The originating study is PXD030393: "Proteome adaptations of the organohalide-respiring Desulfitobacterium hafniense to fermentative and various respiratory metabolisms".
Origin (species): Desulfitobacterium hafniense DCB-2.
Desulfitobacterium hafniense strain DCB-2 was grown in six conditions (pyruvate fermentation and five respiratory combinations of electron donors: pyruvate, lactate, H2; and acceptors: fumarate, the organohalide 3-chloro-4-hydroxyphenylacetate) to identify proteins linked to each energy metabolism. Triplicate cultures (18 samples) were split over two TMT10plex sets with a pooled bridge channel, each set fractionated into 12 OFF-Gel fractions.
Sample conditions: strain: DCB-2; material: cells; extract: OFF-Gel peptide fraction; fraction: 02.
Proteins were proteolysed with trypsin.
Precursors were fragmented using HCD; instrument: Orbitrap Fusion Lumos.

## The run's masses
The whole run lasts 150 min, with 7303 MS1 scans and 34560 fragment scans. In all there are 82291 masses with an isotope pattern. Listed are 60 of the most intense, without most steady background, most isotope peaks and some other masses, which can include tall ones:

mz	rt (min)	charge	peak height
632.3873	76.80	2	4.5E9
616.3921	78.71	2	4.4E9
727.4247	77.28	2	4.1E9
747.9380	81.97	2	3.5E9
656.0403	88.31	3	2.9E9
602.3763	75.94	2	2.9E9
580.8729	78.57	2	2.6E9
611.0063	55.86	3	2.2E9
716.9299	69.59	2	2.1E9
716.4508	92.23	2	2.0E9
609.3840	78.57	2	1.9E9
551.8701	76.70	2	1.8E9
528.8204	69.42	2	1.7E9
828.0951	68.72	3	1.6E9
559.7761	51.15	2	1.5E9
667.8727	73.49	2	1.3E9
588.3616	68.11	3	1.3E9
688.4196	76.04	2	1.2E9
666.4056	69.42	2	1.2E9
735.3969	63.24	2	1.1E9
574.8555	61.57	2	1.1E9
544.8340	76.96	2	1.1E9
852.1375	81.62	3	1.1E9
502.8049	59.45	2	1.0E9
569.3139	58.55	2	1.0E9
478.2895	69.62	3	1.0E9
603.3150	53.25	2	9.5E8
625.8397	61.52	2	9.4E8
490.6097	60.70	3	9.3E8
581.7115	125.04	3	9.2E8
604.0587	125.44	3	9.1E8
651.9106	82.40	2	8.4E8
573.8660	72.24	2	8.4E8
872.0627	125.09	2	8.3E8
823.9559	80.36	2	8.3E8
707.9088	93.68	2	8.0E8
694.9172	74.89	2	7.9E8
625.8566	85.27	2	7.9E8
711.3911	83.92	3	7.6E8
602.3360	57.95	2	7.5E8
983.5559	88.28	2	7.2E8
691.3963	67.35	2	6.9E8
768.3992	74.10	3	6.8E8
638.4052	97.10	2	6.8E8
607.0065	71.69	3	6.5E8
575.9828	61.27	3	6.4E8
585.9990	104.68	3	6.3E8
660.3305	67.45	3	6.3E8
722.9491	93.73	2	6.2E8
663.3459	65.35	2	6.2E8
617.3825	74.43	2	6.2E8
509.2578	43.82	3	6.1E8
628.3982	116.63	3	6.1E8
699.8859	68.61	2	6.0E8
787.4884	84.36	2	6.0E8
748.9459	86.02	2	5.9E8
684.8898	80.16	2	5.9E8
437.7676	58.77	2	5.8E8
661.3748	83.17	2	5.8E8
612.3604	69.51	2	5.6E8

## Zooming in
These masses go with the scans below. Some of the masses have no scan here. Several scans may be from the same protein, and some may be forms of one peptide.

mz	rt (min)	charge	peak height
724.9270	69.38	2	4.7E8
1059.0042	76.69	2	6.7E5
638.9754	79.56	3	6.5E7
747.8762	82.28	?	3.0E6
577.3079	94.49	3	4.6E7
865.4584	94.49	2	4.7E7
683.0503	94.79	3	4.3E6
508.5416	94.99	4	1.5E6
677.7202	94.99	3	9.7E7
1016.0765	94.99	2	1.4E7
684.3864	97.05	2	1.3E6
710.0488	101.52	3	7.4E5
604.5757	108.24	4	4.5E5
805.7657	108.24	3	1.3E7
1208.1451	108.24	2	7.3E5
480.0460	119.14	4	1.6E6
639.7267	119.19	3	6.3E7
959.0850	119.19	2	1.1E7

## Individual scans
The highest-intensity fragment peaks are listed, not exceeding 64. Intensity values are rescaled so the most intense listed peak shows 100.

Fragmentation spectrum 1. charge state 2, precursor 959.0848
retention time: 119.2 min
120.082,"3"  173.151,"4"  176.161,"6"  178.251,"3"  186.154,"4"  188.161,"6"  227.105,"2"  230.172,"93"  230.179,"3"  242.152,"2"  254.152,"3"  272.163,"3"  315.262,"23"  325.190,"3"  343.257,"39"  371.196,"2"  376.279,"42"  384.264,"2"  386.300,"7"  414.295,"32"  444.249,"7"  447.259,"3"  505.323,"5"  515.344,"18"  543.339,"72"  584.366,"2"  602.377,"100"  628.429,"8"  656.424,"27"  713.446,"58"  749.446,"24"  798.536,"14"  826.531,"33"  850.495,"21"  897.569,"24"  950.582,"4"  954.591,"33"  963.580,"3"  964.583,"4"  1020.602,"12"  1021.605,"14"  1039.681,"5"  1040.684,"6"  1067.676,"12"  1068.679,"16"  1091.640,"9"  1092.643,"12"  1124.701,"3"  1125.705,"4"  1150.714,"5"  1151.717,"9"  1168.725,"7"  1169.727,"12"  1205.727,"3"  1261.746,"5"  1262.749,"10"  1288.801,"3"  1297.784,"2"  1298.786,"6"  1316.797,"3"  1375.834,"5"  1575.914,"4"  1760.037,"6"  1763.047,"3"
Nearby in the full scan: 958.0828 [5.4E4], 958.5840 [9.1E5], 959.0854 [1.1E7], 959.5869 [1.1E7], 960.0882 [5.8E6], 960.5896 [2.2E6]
Match: [TMT6plex]-LAELGLAGITFPEK[TMT6plex]
Confidence in the match: near certain, 99%
Ion assignments:
y3 602.377
intact tag 230.172
b3 543.339
b5 713.446
y1 376.279
b1 343.257
b8 954.591
b6 826.531
b2 414.295
b4 656.424
b7 897.569
y4 749.446
a1 315.262
y5 850.495
a3 515.344
b9 M+1 1068.679
a6 798.536
y7 M+1 1021.605
b9 1067.676
y7 1020.602
y8 1091.640
a4 628.429
a2 386.300
b10 1168.725
b10-H2O 1150.714
y2 505.323
y10 1261.746
a9 1039.681
y6 M+1 964.583
y6 963.580
int. GIT-H2O 254.152
imm. F 120.082
int. GIT 272.163
int. AELG 371.196
b11-H2O 1297.784
y3-H2O 584.366
int. GLA 242.152
int. PE 227.105

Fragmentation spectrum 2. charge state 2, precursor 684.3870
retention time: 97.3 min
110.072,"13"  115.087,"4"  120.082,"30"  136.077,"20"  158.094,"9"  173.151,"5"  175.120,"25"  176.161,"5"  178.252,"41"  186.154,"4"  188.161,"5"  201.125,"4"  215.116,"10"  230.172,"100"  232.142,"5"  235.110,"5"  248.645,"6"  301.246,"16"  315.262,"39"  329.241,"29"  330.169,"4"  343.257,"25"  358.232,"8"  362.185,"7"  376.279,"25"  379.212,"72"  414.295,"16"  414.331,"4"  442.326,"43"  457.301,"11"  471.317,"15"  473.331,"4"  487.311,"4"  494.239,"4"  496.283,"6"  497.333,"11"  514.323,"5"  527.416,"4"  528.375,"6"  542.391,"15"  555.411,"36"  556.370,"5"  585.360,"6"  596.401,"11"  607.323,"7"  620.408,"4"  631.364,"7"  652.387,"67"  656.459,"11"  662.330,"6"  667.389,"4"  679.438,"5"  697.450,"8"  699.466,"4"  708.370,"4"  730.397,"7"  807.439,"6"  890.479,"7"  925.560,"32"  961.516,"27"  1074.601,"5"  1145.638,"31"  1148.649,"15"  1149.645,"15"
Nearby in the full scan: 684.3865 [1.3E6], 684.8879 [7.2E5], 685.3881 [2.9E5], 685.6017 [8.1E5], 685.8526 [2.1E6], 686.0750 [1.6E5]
Match: [TMT6plex]-IAM[Oxidation]VTLDFGR
Confidence in the match: near certain, 99%
Ion assignments:
intact tag 230.172
y3 379.212
prec-CH4SO^2 652.387
a1 315.262
b7-CH4SO 925.560
imm. F 120.082
y9-CH4SO 961.516
b1 343.257
y1 175.120
b2 414.295
b3-CH4SO 497.333
b4-CH4SO 596.401
y2-NH3 215.116
y1-NH3 158.094
b5-CH4SO 697.450
y5 607.323
y8-CH4SO 890.479
y3-NH3 362.185
y7 807.439
y2 232.142
y6 708.370
y4 494.239
int. TLD 330.169

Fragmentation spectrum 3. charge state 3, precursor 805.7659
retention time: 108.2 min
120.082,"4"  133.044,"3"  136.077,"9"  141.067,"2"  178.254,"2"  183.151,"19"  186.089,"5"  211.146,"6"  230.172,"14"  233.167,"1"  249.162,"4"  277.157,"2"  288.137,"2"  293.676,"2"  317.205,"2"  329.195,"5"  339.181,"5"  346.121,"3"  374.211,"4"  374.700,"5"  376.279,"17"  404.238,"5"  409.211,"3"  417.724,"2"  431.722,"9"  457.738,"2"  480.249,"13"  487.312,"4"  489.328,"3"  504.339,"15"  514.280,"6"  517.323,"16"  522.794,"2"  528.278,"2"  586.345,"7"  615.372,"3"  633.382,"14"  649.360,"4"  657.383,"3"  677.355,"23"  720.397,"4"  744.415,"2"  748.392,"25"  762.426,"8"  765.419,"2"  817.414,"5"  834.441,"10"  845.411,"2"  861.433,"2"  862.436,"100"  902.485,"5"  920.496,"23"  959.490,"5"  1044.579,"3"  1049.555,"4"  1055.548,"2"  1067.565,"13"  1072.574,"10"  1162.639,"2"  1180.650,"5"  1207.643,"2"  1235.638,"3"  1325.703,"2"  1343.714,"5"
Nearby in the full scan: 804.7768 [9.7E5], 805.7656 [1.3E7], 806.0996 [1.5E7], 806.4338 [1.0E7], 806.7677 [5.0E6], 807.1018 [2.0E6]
Match: [TMT6plex]-SSLC[Carbamidomethyl]ANPIYLFGTEEQK[TMT6plex]
Confidence in the match: near certain, 99%
Ion assignments:
b6 862.436
b5 748.392
b4 677.355
y6 920.496
int. PI-CO 183.151
y1 376.279
b3 517.323
y2 504.339
intact tag 230.172
y3 633.382
y7 1067.565
b8 1072.574
a6 834.441
imm. Y 136.077
y4 762.426
int. PI 211.146
b2 404.238
y8 1180.650
y9 1343.714
int. AN 186.089
y6-H2O 902.485
b7 959.490
int. PIY 374.211
y2-NH3 487.312
imm. F 120.082
y10-NH3^2 720.397
a4 649.360
y7-H2O 1049.555
int. IY-CO 249.162
imm. C(cam) 133.044
b9 1235.638
int. C[Carbamidomethyl]AN 346.121
y3-H2O 615.372
a3 489.328
a8 1044.579
y4-H2O 744.415
b1 317.205
int. IY 277.157
b6-NH3 845.411
a9 1207.643
y8-H2O 1162.639
b8-NH3 1055.548
y9-H2O 1325.703

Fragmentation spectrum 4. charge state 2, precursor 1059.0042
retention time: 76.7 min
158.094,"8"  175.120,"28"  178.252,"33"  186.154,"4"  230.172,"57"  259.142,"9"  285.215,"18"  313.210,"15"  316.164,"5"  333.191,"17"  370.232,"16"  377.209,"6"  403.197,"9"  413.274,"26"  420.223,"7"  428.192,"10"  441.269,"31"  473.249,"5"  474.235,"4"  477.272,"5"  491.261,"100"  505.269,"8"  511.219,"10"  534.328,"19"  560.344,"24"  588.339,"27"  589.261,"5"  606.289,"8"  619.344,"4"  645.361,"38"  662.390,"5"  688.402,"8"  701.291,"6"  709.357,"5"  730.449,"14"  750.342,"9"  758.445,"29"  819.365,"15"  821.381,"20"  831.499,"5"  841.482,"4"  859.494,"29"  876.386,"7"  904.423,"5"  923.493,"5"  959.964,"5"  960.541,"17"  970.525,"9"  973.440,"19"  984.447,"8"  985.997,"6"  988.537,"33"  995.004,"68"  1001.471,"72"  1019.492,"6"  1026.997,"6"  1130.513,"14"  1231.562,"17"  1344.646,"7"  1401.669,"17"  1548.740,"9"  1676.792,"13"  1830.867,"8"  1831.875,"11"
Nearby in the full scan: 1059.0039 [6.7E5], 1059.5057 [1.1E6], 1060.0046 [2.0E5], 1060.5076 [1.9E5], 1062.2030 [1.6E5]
Match: [TMT6plex]-M[Oxidation]GAFGLTEPM[Oxidation]AGSDASGTR
Confidence in the match: near certain, 99%
Ion assignments:
y5 491.261
y11-CH4SO 1001.471
intact tag 230.172
b5-CH4SO 645.361
b8-CH4SO 988.537
b3-CH4SO 441.269
b6-CH4SO 758.445
b7-CH4SO 859.494
y1 175.120
b4-CH4SO 588.339
y9 821.381
y13-CH4SO 1231.562
y15-CH4SO 1401.669
y3 333.191
b2-CH4SO 370.232
y12-CH4SO 1130.513
y18-CH4SO 1676.792
y4-NH3 403.197
y16-CH4SO 1548.740
y8 750.342
y2-NH3 259.142
y6 606.289
b3 505.269
y1-NH3 158.094
y14-CH4SO 1344.646
y4 420.223
prec-CH4SO^2 1026.997
b1 377.209
b7 923.493
b5 709.357
y10-CH4SO 904.423
a3 477.272
y3-NH3 316.164
y5-H2O 473.249
y6-NH3 589.261
y5-NH3 474.235

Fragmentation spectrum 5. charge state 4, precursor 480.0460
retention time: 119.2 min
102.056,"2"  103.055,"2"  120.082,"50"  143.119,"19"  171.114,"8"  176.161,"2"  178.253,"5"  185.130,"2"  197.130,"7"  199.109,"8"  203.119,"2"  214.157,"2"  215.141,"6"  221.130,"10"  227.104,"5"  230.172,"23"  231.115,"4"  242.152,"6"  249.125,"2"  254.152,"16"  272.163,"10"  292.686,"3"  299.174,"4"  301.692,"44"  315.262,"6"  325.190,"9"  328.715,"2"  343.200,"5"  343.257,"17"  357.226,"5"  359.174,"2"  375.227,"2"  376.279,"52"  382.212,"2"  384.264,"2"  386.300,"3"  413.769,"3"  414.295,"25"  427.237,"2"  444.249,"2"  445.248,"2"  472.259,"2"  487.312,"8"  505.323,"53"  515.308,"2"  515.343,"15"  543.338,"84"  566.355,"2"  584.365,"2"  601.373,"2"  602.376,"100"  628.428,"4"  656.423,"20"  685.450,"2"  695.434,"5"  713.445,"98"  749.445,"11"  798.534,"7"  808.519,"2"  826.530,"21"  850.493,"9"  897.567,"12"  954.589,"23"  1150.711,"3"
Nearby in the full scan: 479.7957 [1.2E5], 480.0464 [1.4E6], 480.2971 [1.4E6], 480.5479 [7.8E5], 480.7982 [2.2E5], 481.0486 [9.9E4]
Same neutral mass as scan 1, at another charge and at about the same time. Shared peaks include that scan's b6, b7, b8, y1, y2, y3, y4 and y5.
Match: [TMT6plex]-LAELGLAGITFPEK[TMT6plex]
Confidence in the match: near certain, 99%
Ion assignments:
y3 602.376
b5 713.445
b3 543.338
y2 505.323
y1 376.279
imm. F 120.082
y3^2 301.692
b2 414.295
intact tag 230.172
b8 954.589
b6 826.530
b4 656.423
int. LG-CO 143.119
b1 343.257
int. GIT-H2O 254.152
a3 515.343
b7 897.567
y4 749.445
int. GIT 272.163
int. TF-CO 221.130
y5 850.493
y2-H2O 487.312
int. PE-CO 199.109
int. LG 171.114
int. IT-H2O 197.130
a6 798.534
a1 315.262
int. IT 215.141
int. GLA 242.152
b5-H2O 695.434
int. AGIT 343.200
int. PE 227.104
int. TF-H2O 231.115
a4 628.428
int. GLAG 299.174
a2 386.300
y3-H2O^2 292.686
b10-H2O 1150.711
b6-H2O 808.519
imm. E 102.056
int. TF 249.125
y3-H2O 584.365
y4^2 375.227
int. LA 185.130
a5 685.450

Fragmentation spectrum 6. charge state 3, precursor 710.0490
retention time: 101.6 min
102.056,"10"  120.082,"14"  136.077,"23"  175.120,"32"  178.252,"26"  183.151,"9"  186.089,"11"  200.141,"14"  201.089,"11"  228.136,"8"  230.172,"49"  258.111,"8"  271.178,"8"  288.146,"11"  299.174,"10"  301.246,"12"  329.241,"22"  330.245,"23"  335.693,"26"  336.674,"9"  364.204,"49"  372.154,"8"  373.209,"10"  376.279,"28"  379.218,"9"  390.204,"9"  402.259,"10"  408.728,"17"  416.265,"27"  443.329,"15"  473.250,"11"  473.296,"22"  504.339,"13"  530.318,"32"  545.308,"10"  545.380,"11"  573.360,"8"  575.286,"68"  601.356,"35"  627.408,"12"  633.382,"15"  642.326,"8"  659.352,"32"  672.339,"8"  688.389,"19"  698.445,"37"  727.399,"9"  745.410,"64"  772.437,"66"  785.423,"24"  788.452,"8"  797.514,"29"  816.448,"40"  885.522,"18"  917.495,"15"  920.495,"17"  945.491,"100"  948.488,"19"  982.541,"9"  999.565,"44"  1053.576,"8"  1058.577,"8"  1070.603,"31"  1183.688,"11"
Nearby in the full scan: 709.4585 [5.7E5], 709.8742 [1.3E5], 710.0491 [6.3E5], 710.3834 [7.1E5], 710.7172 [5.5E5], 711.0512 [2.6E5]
Compared with scan 3, this peptide measures about 287.15 Da lighter. Recurring here: that scan's y1, y2, y3 and y6. Shifted by that mass: scan 3's b4 to 390.204 (b1 here), b6 to 575.286 (b3 here), b7 to 672.339 (b4 here), b8 to 785.423 (b5 here), b9 to 948.488 (b6 here).
Match: [TMT6plex]-C[Carbamidomethyl]ANPIYLFGTEEQK[TMT6plex]
Confidence in the match: near certain, 99%
Ion assignments:
b3 575.286
intact tag 230.172
y1 376.279
b5 785.423
imm. Y 136.077
b6 948.488
y6 920.495
y3 633.382
imm. F 120.082
y2 504.339
imm. E 102.056
b1 390.204
b4 672.339

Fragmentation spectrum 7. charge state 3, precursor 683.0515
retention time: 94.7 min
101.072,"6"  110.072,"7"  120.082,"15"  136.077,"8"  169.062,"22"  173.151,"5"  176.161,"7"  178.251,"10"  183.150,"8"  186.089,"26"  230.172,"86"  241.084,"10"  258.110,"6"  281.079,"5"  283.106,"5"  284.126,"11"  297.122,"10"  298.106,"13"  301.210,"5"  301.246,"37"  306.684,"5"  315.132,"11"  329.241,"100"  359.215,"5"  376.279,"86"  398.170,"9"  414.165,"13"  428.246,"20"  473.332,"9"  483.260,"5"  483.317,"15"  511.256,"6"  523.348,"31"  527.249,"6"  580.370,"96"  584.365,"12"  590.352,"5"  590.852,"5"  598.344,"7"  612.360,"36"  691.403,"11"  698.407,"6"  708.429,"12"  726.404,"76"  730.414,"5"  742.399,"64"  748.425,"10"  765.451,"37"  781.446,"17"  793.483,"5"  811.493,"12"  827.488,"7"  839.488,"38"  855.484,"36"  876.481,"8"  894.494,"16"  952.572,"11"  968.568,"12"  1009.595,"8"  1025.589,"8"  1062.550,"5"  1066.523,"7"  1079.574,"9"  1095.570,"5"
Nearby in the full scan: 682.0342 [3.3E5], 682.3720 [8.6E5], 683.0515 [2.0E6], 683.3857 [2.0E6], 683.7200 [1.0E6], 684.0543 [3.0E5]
Match: not identified

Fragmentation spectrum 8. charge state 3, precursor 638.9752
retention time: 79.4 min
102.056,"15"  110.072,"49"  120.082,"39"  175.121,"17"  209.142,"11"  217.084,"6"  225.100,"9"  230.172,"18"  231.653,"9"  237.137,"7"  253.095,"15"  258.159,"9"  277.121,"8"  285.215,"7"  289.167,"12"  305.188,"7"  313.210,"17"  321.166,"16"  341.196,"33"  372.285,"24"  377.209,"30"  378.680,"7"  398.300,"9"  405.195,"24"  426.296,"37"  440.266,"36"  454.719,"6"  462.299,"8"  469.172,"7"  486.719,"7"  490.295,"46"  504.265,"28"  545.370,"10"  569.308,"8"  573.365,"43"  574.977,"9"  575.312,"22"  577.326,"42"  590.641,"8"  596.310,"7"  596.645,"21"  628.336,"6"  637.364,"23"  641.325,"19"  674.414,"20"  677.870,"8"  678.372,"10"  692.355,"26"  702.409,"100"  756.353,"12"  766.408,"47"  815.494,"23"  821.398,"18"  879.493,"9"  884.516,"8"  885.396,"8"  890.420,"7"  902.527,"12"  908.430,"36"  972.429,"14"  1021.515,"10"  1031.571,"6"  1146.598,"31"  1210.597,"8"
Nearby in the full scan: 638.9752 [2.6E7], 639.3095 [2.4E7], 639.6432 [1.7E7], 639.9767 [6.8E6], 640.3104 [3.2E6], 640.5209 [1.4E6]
Match: [TMT6plex]-M[Oxidation]IFELSEDHVM[Dioxidation]MR
Confidence in the match: toss-up, 45%
Lower-ranked matches: [TMT6plex]-M[Oxidation]IFELSEDHVMM[Dioxidation]R - toss-up, 40%
Too few site-determining ions to place the modification firmly.
Ion assignments (first sequence):
b4-CH4SO 702.409
imm. H 110.072
b4 766.408
b2 490.295
b3-CH4SO 573.365
imm. F 120.082
b2-CH4SO 426.296
b8-CH4SO 1146.598
b1 377.209
b3 637.364
b5-CH4SO 815.494
intact tag 230.172
y1 175.121
imm. E 102.056
b6-CH4SO 902.527
b5 879.493
b8 1210.597
a2 462.299
int. SEDH 469.172
b7-CH4SO 1031.571

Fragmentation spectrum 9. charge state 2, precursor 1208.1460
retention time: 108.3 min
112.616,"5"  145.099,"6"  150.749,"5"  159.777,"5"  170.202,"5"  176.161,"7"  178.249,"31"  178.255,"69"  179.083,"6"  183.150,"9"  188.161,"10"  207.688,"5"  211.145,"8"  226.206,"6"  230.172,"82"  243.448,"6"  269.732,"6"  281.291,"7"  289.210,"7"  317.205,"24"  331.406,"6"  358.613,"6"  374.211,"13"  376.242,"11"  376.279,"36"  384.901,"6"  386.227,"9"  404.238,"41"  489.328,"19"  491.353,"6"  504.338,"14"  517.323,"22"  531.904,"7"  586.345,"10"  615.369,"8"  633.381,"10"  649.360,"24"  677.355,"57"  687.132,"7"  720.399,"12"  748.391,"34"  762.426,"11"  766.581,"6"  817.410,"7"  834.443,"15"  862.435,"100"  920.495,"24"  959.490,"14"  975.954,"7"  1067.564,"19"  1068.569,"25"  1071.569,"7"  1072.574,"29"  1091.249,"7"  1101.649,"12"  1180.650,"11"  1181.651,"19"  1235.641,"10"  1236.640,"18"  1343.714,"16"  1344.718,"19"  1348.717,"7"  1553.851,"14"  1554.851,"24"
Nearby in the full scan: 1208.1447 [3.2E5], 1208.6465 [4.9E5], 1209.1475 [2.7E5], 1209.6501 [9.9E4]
The same neutral mass as scan 3, at another charge and at about the same time. Shared peaks include scan 3's y1, y2, y3, y4, y6, y7, y8 and y9.
Match: [TMT6plex]-SSLC[Carbamidomethyl]ANPIYLFGTEEQK[TMT6plex]
Confidence in the match: near certain, 99%
Ion assignments:
b6 862.435
intact tag 230.172
b4 677.355
b2 404.238
y1 376.279
b5 748.391
b8 1072.574
y7 M+1 1068.569
y11 M+1 1554.851
a4 649.360
y6 920.495
b1 317.205
b3 517.323
y9 M+1 1344.718
y7 1067.564
a3 489.328
y9 1343.714
a6 834.443
b7 959.490
y11 1553.851
y2 504.338
int. PIY 374.211
a5 720.399
a2 376.242
y4 762.426
y8 1180.650
y3 633.381
b9 1235.641
int. PI-CO 183.150
b2-H2O 386.227
y3-H2O 615.369
int. PI 211.145
a1 289.210
b10 1348.717

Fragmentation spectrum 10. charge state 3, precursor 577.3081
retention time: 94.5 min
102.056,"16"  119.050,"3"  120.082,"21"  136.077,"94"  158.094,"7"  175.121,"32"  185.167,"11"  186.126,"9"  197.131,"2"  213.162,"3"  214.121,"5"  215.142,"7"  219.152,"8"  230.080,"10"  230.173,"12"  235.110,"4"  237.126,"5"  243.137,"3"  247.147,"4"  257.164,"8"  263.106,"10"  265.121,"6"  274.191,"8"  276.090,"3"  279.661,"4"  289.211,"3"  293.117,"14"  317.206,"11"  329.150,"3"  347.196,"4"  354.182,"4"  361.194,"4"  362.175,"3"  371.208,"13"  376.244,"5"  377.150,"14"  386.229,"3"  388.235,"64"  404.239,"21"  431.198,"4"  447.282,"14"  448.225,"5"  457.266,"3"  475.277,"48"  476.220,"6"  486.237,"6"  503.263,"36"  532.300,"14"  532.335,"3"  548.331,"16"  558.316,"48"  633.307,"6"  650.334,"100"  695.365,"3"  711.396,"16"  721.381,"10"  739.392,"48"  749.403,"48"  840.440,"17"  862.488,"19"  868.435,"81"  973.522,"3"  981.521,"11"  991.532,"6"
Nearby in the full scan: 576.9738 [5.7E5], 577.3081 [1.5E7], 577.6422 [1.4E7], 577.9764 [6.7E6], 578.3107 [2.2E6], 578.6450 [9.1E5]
Match: [TMT6plex]-SSATYELVFDNVR
Confidence in the match: near certain, 99%
Ion assignments:
y5 650.334
imm. Y 136.077
b6 868.435
y3 388.235
b5 739.392
b3 475.277
b4-H2O 558.316
y6 749.403
y4 503.263
y1 175.121
imm. F 120.082
b2 404.239
y7 862.488
a6 840.440
imm. E 102.056
a5 711.396
int. FDN 377.150
int. YE 293.117
a3 447.282
y3-NH3 371.208
intact tag 230.173
int. LV-CO 185.167
b7 981.521
b1 317.206
b5-H2O 721.381
int. DN 230.080
int. FD 263.106
int. NV-CO 186.126
y2-NH3 257.164
y2 274.191
int. VF-CO 219.152
y1-NH3 158.094
int. EL-CO 215.142
int. TY 265.121
int. VFDN 476.220
y4-NH3 486.237
y8 991.532
y5-NH3 633.307
int. TY-CO 237.126
int. NV 214.121
a2 376.244
int. FD-CO 235.110
int. VF 247.147
int. LV 213.162
int. EL 243.137
int. VFD 362.175
b3-H2O 457.266
int. DNV 329.150
y8-H2O 973.522
b2-H2O 386.229
a1 289.211

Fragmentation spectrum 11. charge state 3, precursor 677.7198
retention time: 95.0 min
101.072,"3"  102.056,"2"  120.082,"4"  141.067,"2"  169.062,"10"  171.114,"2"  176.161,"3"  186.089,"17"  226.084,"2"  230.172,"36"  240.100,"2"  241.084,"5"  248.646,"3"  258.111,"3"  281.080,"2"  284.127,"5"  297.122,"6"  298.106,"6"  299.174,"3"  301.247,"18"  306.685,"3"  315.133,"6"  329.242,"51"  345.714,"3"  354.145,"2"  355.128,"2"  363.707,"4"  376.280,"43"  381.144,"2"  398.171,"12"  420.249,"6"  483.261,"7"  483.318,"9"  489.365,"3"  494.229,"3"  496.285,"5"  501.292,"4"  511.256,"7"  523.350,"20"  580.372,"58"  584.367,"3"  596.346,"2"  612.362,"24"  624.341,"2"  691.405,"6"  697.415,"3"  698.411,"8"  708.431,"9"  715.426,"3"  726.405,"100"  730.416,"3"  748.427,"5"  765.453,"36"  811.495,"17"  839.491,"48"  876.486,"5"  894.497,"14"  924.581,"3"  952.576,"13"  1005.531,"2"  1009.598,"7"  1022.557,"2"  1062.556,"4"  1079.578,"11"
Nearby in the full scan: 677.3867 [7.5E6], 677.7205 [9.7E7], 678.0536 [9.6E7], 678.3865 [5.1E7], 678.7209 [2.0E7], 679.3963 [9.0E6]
Match: [TMT6plex]-VPGENLLGQEGQGFK[TMT6plex]
Confidence in the match: near certain, 99%
Ion assignments:
b5 726.405
y3 580.372
b1 329.242
b6 839.491
y1 376.280
y5 765.453
intact tag 230.172
b4 612.362
y2 523.350
a1 301.247
a6 811.495
int. GQ 186.089
y6 894.497
b7 952.576
int. PGEN 398.171
y8 1079.578
b3 483.318
y4 708.431
a5 698.411
b8 1009.598
int. PGENL 511.256
int. GQE 315.133
y4-NH3 691.405
int. GQE-H2O 297.122
int. PGE 284.127
y6-H2O 876.486
y5-NH3 748.427
y8-NH3 1062.556
imm. F 120.082
a4 584.367
int. QE 258.111
imm. Q 101.072
int. LGQ 299.174
a7 924.581
y7-NH3 1005.531
int. QE-H2O 240.100
y7 1022.557
int. LG 171.114
int. PGENLL 624.341
imm. E 102.056

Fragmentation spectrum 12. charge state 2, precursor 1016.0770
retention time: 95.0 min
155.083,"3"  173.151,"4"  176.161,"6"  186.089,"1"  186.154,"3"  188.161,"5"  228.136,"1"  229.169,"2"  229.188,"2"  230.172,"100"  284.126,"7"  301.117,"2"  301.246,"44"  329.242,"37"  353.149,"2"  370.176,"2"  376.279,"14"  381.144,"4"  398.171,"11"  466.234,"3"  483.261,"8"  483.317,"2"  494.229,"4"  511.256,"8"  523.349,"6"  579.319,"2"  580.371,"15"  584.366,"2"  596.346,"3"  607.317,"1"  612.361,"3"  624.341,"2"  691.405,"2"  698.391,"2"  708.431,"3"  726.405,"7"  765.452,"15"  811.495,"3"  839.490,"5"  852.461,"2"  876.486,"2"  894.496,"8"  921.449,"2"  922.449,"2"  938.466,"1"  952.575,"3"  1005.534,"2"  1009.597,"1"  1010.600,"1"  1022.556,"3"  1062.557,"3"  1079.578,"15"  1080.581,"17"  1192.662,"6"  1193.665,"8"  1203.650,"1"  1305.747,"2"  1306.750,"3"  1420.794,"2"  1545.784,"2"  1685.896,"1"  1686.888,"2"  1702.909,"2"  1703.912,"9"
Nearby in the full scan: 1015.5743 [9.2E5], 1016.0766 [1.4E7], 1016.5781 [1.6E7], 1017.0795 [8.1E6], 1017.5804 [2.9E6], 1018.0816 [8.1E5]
Same neutral mass as scan 11, in a different charge state and at about the same time. Shared peaks include that scan's y1, y2, y3, y4, y5, y6, y7 and y8.
Match: [TMT6plex]-VPGENLLGQEGQGFK[TMT6plex]
Confidence in the match: near certain, 99%
Ion assignments:
intact tag 230.172
a1 301.246
b1 329.242
y8 M+1 1080.581
y8 1079.578
y5 765.452
y3 580.371
y1 376.279
int. PGEN 398.171
int. PGENL 511.256
y9 M+1 1193.665
y6 894.496
b5 726.405
int. PGE 284.126
y2 523.349
y9 1192.662
b6 839.490
b4 612.361
y4 708.431
a6 811.495
y7 1022.556
b7 952.575
y8-NH3 1062.557
int. PG 155.083
int. PGENLL 624.341
y7-NH3 1005.534
y6-H2O 876.486
y14-NH3 M+1 1686.888
y14 1702.909
int. GEN 301.117
y4-NH3 691.405
a4 584.366
b3 483.317
y10 1305.747
int. GQ 186.089
int. NL 228.136
b8 M+1 1010.600
b8 1009.597
y14-NH3 1685.896

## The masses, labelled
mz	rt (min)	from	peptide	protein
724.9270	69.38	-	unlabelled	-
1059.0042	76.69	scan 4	[TMT6plex]-M[Oxidation]GAFGLTEPM[Oxidation]AGSDASGTR	Acyl-CoA dehydrogenase domain protein (B8FXG7)
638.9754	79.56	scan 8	[TMT6plex]-M[Oxidation]IFELSEDHVM[Dioxidation]MR (site uncertain)	Acyl-CoA dehydrogenase domain protein (B8FXG7)
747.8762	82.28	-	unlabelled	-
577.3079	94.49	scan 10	[TMT6plex]-SSATYELVFDNVR	Acyl-CoA dehydrogenase domain protein (B8FXG7)
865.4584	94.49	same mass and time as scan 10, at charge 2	[TMT6plex]-SSATYELVFDNVR	Acyl-CoA dehydrogenase domain protein (B8FXG7)
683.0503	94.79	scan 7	unlabelled	-
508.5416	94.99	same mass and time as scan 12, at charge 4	[TMT6plex]-VPGENLLGQEGQGFK[TMT6plex]	Acyl-CoA dehydrogenase domain protein (B8FXG7)
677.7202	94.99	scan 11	[TMT6plex]-VPGENLLGQEGQGFK[TMT6plex]	Acyl-CoA dehydrogenase domain protein (B8FXG7)
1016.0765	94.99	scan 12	[TMT6plex]-VPGENLLGQEGQGFK[TMT6plex]	Acyl-CoA dehydrogenase domain protein (B8FXG7)
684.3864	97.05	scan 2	[TMT6plex]-IAM[Oxidation]VTLDFGR	Acyl-CoA dehydrogenase domain protein (B8FXG7)
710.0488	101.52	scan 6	[TMT6plex]-C[Carbamidomethyl]ANPIYLFGTEEQK[TMT6plex]	Acyl-CoA dehydrogenase domain protein (B8FXG7)
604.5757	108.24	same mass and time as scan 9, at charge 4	[TMT6plex]-SSLC[Carbamidomethyl]ANPIYLFGTEEQK[TMT6plex]	Acyl-CoA dehydrogenase domain protein (B8FXG7)
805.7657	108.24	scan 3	[TMT6plex]-SSLC[Carbamidomethyl]ANPIYLFGTEEQK[TMT6plex]	Acyl-CoA dehydrogenase domain protein (B8FXG7)
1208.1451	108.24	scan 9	[TMT6plex]-SSLC[Carbamidomethyl]ANPIYLFGTEEQK[TMT6plex]	Acyl-CoA dehydrogenase domain protein (B8FXG7)
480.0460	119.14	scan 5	[TMT6plex]-LAELGLAGITFPEK[TMT6plex]	Acyl-CoA dehydrogenase domain protein (B8FXG7)
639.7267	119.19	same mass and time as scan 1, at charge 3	[TMT6plex]-LAELGLAGITFPEK[TMT6plex]	Acyl-CoA dehydrogenase domain protein (B8FXG7)
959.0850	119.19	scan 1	[TMT6plex]-LAELGLAGITFPEK[TMT6plex]	Acyl-CoA dehydrogenase domain protein (B8FXG7)

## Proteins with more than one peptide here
- Scans 1, 2, 3, 4, 5, 6, 8, 9, 10, 11 and 12: 8 peptides of Acyl-CoA dehydrogenase domain protein (Dhaf_2863, B8FXG7). These scans cover residues 1-13, 45-58, 91-107, 120-138 and 206-243 of its 380 residues.